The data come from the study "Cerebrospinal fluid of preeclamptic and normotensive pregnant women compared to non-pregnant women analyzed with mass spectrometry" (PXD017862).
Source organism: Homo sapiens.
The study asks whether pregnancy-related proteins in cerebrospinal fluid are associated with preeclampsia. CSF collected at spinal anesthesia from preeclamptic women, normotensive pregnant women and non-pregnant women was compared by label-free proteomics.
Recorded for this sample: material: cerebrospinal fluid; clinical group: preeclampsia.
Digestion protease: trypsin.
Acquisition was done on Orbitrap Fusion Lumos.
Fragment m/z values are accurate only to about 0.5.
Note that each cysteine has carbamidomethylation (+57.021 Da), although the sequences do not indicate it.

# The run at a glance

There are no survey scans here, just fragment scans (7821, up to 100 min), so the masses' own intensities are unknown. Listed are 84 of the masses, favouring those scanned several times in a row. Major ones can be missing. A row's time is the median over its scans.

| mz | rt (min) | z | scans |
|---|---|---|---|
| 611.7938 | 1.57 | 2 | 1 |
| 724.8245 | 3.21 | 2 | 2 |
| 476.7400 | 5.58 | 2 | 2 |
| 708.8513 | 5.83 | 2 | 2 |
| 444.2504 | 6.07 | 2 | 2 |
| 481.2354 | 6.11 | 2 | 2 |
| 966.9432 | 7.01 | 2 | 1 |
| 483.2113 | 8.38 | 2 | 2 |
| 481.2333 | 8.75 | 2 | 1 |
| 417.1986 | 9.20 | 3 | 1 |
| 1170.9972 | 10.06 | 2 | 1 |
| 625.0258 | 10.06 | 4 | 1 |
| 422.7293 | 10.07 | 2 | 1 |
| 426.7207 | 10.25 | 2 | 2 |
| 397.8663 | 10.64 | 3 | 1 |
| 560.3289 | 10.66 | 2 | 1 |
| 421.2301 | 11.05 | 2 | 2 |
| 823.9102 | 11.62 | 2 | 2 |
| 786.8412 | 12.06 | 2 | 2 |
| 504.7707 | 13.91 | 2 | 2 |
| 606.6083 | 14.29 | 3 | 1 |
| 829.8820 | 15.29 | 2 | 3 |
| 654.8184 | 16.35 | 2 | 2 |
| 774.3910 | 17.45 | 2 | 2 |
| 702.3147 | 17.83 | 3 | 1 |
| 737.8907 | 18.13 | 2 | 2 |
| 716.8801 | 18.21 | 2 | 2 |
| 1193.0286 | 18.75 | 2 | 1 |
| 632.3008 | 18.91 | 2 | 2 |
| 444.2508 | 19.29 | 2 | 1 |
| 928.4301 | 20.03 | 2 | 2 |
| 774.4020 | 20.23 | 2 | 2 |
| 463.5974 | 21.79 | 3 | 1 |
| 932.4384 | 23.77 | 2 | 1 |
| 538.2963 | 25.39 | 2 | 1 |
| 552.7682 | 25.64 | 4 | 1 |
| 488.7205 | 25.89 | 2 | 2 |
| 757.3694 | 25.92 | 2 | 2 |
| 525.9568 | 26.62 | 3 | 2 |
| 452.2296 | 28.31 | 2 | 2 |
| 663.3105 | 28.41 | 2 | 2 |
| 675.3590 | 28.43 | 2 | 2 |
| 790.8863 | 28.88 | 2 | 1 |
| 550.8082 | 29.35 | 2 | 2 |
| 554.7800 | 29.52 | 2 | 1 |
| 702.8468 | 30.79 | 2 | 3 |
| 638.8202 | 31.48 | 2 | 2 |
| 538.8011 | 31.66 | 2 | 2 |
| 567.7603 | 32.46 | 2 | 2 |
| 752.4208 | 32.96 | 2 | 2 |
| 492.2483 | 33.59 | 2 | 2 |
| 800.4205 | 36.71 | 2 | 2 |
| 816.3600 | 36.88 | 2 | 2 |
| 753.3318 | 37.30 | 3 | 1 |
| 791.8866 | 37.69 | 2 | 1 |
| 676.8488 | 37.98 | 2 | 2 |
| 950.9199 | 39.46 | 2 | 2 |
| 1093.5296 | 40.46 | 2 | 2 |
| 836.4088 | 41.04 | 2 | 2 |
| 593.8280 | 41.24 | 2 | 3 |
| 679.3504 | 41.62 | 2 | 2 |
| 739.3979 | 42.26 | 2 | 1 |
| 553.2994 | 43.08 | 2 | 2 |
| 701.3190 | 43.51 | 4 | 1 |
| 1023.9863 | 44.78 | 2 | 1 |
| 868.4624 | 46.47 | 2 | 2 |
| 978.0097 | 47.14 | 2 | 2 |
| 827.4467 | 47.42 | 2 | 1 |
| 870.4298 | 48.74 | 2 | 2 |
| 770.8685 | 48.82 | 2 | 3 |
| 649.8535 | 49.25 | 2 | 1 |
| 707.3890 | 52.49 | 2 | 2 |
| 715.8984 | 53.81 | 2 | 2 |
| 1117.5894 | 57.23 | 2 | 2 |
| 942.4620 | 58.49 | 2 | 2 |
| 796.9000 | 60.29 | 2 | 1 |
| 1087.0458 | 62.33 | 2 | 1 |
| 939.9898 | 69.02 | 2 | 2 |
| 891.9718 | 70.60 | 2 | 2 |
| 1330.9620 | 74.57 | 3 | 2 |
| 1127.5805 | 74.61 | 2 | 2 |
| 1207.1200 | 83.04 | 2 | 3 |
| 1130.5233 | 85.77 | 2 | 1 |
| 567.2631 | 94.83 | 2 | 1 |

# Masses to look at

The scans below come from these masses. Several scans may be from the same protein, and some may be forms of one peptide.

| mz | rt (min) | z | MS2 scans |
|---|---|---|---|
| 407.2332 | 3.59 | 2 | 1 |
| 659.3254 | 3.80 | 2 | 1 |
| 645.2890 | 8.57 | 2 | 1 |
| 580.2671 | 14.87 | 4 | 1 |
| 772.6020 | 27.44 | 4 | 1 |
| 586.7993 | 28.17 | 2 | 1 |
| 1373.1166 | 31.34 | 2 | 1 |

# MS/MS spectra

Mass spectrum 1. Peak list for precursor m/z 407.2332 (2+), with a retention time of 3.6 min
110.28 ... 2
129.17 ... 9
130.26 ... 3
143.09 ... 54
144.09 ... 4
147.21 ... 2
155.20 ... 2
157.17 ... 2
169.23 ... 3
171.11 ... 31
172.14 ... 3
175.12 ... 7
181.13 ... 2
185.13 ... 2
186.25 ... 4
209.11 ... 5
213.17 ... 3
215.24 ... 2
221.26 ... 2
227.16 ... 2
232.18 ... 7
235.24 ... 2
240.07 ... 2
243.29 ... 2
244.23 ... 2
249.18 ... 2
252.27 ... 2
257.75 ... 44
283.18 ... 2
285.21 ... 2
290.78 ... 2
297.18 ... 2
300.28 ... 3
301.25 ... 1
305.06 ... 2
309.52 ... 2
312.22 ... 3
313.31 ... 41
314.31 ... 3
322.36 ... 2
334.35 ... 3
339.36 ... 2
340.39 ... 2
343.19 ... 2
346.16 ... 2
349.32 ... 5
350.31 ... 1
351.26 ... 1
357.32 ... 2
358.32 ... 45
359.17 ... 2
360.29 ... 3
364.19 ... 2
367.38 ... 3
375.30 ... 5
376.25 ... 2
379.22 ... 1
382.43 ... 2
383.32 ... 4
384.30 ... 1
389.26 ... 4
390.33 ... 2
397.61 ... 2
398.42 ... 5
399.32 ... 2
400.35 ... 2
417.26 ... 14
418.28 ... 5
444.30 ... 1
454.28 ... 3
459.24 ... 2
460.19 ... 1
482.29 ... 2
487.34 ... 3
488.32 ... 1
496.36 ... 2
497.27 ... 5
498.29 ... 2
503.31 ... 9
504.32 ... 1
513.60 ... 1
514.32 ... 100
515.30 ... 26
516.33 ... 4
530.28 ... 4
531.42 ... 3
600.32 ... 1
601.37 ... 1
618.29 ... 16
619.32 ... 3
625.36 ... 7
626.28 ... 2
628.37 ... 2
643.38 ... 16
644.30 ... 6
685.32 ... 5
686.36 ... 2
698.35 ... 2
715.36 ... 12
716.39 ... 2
Fragment ions: 175.12 = y1 +R, 232.18 = y2 +G, 360.29 = y3 +K, 417.26 = y4 +G, 514.32 = y5 +P, 257.75 = y5^2, 643.38 = y6 +E, 171.11 = b2 +GL, 300.28 = b3 +E, 454.28 = b5 +PG, 497.27 = y5-NH3, 625.36 = y6-H2O, 313.31 = y6-H2O^2, 143.09 = a2, 418.28 = y4 M+1, 498.29 = y5-NH3 M+1, 515.30 = y5 M+1, 644.30 = y6 M+1
Candidate: GLEPGKGR, 0.99
From: Secretogranin-1 (CHGB, P05060)

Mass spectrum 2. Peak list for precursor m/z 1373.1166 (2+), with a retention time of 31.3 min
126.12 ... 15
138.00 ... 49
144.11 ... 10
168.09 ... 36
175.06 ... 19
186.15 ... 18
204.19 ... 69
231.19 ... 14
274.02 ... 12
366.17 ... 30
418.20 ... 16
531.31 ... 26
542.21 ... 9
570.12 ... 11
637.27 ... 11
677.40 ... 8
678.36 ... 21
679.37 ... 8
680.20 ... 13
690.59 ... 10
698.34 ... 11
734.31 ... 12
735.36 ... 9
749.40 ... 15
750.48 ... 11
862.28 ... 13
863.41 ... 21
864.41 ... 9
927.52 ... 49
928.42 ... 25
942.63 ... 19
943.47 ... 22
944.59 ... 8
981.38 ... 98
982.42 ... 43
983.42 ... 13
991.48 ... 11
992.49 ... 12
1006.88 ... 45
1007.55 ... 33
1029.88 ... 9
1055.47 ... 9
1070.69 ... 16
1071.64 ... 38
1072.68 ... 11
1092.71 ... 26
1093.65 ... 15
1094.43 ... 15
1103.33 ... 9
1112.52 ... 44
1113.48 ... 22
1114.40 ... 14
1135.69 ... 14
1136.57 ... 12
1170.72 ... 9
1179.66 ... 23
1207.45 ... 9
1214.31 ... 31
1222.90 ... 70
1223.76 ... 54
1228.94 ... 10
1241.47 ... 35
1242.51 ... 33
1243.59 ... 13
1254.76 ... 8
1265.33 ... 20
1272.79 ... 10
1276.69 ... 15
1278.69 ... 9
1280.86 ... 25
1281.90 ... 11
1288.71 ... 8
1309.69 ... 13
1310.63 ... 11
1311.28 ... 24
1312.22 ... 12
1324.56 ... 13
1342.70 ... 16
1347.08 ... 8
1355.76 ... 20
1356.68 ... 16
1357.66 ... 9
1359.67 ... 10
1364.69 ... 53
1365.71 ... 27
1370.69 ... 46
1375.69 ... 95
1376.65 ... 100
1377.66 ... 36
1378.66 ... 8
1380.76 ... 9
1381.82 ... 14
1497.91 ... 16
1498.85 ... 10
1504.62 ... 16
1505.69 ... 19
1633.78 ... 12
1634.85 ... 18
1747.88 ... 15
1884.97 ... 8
Fragment ions: 175.06 = y1 +R, 418.20 = y3 +NE, 531.31 = y4 +L, 678.36 = y5 +F, 749.40 = y6 +A, 863.41 = y7 +N, 991.48 = y8 +Q, 1092.71 = y9 +T, 1278.69 = y11 +GE, 1375.69 = y12 +P, 1504.62 = y13 +E, 1633.78 = y14 +E, 942.63 = y16^2 +HL, 1006.88 = y17^2 +K, 1135.69 = y19^2 +EE, 1222.90 = y21^2 +SS, 734.31 = b7, 862.28 = b8 +K, 1112.52 = b10 +HL, 1241.47 = b11 +E, 1370.69 = b12 +E, 981.38 = b9-H2O, 679.37 = y5 M+1, 864.41 = y7 M+1, 982.42 = b9-H2O M+1, 1093.65 = y9 M+1, 1113.48 = b10 M+1, 1242.51 = b11 M+1, 1376.65 = y12 M+1
Candidate: GEDSSEEKHLEEPGETQNAFLNER, 0.99
From: Secretogranin-1 (CHGB, P05060)

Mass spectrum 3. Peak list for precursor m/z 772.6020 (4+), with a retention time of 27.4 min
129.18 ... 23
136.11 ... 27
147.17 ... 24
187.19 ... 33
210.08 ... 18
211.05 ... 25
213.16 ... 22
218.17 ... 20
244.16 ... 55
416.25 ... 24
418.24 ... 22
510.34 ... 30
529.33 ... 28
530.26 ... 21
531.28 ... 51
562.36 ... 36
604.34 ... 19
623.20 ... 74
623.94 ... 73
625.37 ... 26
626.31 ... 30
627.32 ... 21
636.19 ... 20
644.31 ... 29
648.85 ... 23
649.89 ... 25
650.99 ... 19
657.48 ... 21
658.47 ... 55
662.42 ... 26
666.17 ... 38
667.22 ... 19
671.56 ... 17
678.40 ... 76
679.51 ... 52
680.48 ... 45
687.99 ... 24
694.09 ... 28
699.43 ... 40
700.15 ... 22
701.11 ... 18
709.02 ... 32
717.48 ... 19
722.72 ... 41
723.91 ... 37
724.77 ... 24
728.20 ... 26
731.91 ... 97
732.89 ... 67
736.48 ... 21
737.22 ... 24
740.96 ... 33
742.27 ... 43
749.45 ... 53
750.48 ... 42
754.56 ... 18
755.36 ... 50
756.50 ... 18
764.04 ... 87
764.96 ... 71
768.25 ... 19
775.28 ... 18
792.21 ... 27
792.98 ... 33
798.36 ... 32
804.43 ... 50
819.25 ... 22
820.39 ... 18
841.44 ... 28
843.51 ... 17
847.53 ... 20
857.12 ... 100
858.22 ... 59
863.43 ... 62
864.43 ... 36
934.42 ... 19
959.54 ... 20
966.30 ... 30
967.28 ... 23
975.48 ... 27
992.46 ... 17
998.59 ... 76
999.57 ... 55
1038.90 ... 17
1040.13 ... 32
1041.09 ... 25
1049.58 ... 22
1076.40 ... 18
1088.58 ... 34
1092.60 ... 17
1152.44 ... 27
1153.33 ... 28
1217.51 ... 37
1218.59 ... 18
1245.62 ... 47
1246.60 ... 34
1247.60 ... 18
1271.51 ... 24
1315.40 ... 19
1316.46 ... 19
Compared with scan 2, the neutral mass is about 342.16 Da heavier. Shared peaks include that scan's y3, y4, y5, y6, y7 and y9. Moved by the same mass: scan 2's b7 to 1076.40 (b10 here).
Fragment ions: 418.24 = y3 +NER, 531.28 = y4 +L, 678.40 = y5 +F, 749.45 = y6 +A, 863.43 = y7 +N, 1092.60 = y9 +TQ, 187.19 = b2 +GE, 529.33 = b5 +RGE, 644.31 = b6 +D, 1076.40 = b10, 728.20 = b13^2 +KHL, 857.12 = b15^2 +EE, 623.20 = b17^3 +PG, 998.59 = b18^2 +E, 666.17 = b18^3, 626.31 = b6-H2O, 671.56 = b12^2 or y17^3, 768.25 = p-H2O^4, 864.43 = y7 M+1
Candidate: GERGEDSSEEKHLEEPGETQNAFLNER, 0.99
From: Secretogranin-1 (CHGB, P05060)

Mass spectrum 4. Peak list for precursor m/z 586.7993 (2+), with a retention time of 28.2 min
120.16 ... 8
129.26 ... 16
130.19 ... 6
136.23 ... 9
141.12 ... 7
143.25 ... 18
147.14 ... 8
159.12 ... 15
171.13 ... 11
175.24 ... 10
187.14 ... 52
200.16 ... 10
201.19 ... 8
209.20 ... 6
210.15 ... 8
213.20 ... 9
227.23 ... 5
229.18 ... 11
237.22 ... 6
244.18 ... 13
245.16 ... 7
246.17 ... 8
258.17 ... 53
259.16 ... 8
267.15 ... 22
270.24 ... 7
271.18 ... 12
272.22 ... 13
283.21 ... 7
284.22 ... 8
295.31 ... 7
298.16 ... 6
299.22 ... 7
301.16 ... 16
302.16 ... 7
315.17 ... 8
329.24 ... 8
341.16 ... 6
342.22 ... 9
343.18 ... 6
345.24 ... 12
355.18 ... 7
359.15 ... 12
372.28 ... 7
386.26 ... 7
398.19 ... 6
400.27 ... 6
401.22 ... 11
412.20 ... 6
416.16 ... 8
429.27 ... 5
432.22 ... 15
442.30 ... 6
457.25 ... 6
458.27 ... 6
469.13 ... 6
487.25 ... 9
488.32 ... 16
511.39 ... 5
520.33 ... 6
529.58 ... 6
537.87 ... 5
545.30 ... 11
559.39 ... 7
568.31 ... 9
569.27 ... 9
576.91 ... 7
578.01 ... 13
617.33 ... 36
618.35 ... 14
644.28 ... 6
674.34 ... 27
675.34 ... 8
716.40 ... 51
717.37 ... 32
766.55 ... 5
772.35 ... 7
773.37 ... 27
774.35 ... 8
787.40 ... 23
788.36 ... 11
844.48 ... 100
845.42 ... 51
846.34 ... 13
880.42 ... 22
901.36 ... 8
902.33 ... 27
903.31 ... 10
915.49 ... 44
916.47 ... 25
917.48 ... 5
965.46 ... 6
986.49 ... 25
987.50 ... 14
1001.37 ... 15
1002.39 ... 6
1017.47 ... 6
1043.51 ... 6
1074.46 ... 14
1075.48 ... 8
Fragment ions: 175.24 = y1 +R, 272.22 = y2 +P, 329.24 = y3 +G, 400.27 = y4 +A, 386.26 = y8^2, 915.49 = y10 +SG, 986.49 = y11 +A, 258.17 = b2 +WA, 345.24 = b3 +S, 773.37 = b8, 844.48 = b9 +A, 901.36 = b10 +G, 617.33 = a6, 674.34 = a7, 578.01 = p-H2O^2, 774.35 = b8 M+1, 845.42 = b9 M+1, 916.47 = y10 M+1, 987.50 = y11 M+1
Candidate: WASGSRGAAGPR, 0.99
From: Thrombospondin type-1 domain-containing protein 7A (THSD7A, Q9UPZ6)

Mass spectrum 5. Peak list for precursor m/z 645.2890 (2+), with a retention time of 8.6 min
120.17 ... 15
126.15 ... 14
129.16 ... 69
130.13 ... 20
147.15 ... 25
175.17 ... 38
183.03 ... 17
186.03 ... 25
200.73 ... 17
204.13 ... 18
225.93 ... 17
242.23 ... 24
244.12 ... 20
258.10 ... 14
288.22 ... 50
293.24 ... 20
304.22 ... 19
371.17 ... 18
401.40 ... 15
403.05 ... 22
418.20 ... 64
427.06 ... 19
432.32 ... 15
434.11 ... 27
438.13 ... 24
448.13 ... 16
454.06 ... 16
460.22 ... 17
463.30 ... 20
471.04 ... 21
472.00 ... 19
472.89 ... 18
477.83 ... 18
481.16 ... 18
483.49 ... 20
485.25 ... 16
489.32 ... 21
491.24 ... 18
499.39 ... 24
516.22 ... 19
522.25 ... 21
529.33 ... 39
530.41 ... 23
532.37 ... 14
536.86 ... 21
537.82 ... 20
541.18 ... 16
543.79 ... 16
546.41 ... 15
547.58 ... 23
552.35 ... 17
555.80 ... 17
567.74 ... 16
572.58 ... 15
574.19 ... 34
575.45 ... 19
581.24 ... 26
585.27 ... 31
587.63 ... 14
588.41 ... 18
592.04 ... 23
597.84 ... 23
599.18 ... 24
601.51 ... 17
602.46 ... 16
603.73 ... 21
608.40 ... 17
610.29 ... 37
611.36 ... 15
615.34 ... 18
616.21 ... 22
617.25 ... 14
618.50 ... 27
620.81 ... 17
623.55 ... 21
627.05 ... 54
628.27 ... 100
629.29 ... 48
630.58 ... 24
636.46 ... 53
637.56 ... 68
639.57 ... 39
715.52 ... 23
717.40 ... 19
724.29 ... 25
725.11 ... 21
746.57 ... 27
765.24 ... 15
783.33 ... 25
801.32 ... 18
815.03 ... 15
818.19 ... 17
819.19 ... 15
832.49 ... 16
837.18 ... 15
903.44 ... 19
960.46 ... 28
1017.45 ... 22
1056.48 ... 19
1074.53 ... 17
Fragment ions: 175.17 = y1 +R, 432.32 = y4 +EGA, 489.32 = y5 +G, 588.41 = y6 +V, 717.40 = y7 +E, 832.49 = y8 +D, 903.44 = y9 +A, 960.46 = y10 +G, 1017.45 = y11 +G, 129.16 = b2 +GA, 186.03 = b3 +G, 801.32 = b10, 783.33 = b10-H2O, 636.46 = p-H2O^2
Candidate: GAGSGGADEVGEGAR, 0.99
From: UDP-GlcNAc:betaGal beta-1,3-N-acetylglucosaminyltransferase 9 (B3GNT9, Q6UX72)

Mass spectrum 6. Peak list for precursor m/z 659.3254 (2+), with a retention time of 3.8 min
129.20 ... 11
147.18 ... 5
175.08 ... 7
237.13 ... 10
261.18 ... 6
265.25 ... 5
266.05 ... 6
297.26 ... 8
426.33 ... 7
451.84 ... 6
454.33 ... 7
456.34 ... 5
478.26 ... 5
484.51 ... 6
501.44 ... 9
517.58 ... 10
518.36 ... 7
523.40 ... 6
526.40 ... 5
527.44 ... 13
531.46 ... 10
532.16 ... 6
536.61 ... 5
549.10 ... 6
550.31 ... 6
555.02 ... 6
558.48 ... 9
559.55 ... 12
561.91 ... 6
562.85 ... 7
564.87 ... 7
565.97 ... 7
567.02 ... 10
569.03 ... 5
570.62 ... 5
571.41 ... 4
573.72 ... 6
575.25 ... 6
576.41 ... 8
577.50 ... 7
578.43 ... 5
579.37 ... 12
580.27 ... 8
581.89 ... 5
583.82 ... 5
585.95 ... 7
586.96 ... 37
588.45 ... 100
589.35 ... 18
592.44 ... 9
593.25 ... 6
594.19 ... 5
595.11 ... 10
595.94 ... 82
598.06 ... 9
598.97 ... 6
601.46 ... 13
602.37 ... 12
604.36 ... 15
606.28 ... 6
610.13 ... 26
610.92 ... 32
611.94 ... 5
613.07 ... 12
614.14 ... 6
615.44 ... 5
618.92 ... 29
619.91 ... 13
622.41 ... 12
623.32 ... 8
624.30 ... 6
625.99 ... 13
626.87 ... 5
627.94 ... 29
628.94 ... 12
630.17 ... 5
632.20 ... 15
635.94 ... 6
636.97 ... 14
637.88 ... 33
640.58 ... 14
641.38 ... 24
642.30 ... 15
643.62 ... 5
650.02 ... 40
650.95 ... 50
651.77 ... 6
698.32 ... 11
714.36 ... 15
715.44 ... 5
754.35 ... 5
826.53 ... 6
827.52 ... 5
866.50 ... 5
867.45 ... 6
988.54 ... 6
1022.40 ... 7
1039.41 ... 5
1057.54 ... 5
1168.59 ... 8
Fragment ions: 147.18 = y1 +K, 261.18 = y2 +N, 714.36 = y6, 527.44 = y9^2 +SDH, 265.25 = b2 +TY, 604.36 = b5 +SDH, 1057.54 = b9, 129.20 = y1-H2O, 1039.41 = b9-H2O, 237.13 = a2, 650.02 = p-H2O^2, 715.44 = y6 M+1
Candidate: TYSDHPEKVNK, 0.90
From: Ceruloplasmin (CP, P00450)

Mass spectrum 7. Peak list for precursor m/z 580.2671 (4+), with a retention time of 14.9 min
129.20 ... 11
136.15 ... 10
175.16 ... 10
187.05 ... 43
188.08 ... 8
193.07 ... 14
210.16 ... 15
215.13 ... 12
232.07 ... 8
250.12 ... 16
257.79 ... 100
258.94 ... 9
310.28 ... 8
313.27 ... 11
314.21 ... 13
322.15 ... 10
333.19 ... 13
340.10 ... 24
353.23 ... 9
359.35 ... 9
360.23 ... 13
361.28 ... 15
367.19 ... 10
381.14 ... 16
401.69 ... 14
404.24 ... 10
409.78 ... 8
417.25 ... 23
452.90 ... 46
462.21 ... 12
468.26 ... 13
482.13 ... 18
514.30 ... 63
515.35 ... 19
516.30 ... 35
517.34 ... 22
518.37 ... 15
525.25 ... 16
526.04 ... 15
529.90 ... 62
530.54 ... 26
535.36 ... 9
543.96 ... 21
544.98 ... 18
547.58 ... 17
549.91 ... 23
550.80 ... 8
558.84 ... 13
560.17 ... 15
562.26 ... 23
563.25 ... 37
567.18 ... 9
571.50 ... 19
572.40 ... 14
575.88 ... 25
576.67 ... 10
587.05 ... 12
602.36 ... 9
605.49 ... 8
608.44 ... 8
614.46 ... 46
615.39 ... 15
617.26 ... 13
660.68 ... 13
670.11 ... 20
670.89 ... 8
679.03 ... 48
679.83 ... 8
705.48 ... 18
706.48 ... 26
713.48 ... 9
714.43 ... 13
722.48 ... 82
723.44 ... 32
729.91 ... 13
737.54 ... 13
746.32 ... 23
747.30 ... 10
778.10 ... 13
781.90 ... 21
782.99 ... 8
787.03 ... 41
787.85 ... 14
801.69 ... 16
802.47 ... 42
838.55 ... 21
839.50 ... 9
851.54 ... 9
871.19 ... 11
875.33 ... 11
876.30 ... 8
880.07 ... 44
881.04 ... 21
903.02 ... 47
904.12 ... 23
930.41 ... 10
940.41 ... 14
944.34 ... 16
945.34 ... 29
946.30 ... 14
Relative to scan 1, the neutral mass is about 1504.59 Da heavier. Shared peaks include scan 1's y1, y2, y3, y4, y5 and y5^2.
Fragment ions: 175.16 = y1 +R, 232.07 = y2 +G, 360.23 = y3 +K, 417.25 = y4 +G, 514.30 = y5 +P, 257.79 = y5^2, 549.91 = y10^2, 614.46 = y11^2 +E, 679.03 = y12^2 +E, 452.90 = y12^3, 722.48 = y13^2 +S, 787.03 = y14^2 +E, 851.54 = y15^2 +E, 880.07 = y16^2 +G, 340.10 = b3 +MAH, 560.17 = b5 +GY, 617.26 = b6 +G, 746.32 = b7 +E, 875.33 = b8 +E, 781.90 = b14^2, 838.55 = b15^2 +L, 903.02 = b16^2 +E, 944.34 = b9-H2O, 322.15 = b3-H2O or y6^2, 136.15 = Imm-Y, 515.35 = y5 M+1, 747.30 = b7 M+1, 876.30 = b8 M+1
Candidate: MAHGYGEESEEERGLEPGKGR, 0.99
From: Secretogranin-1 (CHGB, P05060)

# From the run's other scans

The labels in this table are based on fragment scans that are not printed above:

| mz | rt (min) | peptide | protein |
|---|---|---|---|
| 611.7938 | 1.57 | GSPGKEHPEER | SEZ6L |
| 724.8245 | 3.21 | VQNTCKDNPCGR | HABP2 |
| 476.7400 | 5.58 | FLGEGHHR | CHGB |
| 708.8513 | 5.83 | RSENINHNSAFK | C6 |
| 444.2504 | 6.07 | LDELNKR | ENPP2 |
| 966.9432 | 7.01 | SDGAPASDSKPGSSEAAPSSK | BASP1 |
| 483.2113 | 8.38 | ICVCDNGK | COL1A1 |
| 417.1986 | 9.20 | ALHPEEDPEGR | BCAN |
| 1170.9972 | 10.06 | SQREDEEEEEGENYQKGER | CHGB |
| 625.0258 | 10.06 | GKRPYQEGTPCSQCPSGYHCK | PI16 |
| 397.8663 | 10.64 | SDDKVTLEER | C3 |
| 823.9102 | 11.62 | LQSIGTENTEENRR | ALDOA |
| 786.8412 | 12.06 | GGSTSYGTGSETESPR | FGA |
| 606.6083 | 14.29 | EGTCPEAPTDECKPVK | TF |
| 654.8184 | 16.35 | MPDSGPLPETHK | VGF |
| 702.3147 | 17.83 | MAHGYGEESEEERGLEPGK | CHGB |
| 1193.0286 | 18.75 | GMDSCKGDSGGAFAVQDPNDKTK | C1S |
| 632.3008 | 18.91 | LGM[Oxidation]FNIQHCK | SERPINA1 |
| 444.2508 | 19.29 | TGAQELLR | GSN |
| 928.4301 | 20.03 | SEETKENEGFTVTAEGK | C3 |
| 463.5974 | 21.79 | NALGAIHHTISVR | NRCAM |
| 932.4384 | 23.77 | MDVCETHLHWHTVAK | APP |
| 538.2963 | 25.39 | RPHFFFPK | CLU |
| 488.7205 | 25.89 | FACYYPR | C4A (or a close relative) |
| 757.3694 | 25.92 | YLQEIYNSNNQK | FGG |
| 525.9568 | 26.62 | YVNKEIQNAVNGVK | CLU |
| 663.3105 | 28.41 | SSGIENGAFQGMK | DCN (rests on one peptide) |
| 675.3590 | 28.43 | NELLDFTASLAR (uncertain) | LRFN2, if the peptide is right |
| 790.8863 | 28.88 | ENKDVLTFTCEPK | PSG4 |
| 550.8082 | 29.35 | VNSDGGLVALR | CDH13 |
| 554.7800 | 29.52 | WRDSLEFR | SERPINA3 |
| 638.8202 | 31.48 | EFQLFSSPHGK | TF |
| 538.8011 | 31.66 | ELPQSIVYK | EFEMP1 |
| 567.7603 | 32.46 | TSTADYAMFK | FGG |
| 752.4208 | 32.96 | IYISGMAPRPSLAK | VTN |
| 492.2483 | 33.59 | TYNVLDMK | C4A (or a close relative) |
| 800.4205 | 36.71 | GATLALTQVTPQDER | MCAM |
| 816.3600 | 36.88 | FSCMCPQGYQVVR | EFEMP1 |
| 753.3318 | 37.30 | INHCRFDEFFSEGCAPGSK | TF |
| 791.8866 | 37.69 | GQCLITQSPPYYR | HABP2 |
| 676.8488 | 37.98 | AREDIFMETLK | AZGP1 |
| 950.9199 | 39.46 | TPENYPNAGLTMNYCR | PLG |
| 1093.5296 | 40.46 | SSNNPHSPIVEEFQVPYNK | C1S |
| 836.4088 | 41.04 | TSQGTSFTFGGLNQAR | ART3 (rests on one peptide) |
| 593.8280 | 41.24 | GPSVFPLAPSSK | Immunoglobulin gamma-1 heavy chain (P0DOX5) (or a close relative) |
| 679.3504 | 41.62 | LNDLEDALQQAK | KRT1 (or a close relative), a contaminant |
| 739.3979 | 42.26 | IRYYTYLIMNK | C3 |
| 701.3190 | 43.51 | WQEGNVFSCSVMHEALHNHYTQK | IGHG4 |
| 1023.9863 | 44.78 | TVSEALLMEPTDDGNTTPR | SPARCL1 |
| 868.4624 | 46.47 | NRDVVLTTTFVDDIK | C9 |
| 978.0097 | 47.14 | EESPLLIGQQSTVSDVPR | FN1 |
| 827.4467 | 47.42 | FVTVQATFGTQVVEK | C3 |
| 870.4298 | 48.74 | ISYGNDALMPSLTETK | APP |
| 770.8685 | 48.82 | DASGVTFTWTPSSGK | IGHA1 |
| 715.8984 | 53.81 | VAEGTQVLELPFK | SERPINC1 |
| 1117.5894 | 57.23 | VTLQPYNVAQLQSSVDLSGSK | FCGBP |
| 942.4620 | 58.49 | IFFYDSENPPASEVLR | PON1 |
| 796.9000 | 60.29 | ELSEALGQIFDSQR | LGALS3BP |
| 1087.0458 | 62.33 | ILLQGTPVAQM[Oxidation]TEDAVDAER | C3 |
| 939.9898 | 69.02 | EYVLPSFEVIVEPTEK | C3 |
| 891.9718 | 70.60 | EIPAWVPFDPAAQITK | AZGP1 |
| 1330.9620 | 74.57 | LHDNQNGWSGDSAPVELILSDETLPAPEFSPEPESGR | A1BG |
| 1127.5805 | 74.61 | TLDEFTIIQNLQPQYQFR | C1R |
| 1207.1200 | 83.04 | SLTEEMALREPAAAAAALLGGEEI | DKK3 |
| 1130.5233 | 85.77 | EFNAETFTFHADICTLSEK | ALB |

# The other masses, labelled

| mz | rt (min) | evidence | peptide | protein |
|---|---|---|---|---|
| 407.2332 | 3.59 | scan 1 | GLEPGKGR | CHGB |
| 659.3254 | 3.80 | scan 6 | TYSDHPEKVNK | CP |
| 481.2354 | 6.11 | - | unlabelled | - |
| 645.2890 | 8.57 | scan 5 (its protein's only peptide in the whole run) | GAGSGGADEVGEGAR | B3GNT9 (rests on one peptide) |
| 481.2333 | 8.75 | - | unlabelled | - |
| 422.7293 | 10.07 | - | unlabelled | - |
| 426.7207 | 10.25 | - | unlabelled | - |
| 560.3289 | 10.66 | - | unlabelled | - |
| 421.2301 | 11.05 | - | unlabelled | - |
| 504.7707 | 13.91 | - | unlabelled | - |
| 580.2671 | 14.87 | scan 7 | MAHGYGEESEEERGLEPGKGR | CHGB |
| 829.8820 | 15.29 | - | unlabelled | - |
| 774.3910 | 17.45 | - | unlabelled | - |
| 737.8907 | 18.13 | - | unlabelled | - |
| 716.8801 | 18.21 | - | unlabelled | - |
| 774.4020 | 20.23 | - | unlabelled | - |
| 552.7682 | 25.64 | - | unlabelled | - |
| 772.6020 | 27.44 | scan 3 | GERGEDSSEEKHLEEPGETQNAFLNER | CHGB |
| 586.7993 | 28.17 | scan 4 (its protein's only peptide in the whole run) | WASGSRGAAGPR | THSD7A (rests on one peptide) |
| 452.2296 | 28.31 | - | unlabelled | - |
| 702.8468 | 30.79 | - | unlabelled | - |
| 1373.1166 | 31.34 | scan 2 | GEDSSEEKHLEEPGETQNAFLNER | CHGB |
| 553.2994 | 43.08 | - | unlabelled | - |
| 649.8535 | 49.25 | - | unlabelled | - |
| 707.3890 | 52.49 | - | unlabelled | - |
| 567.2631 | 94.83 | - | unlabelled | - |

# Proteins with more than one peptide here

- Scans 1, 2, 3 and 7: 4 peptides of Secretogranin-1 (CHGB, P05060). These scans cover residues 176-202 and 397-417 of its 677 residues.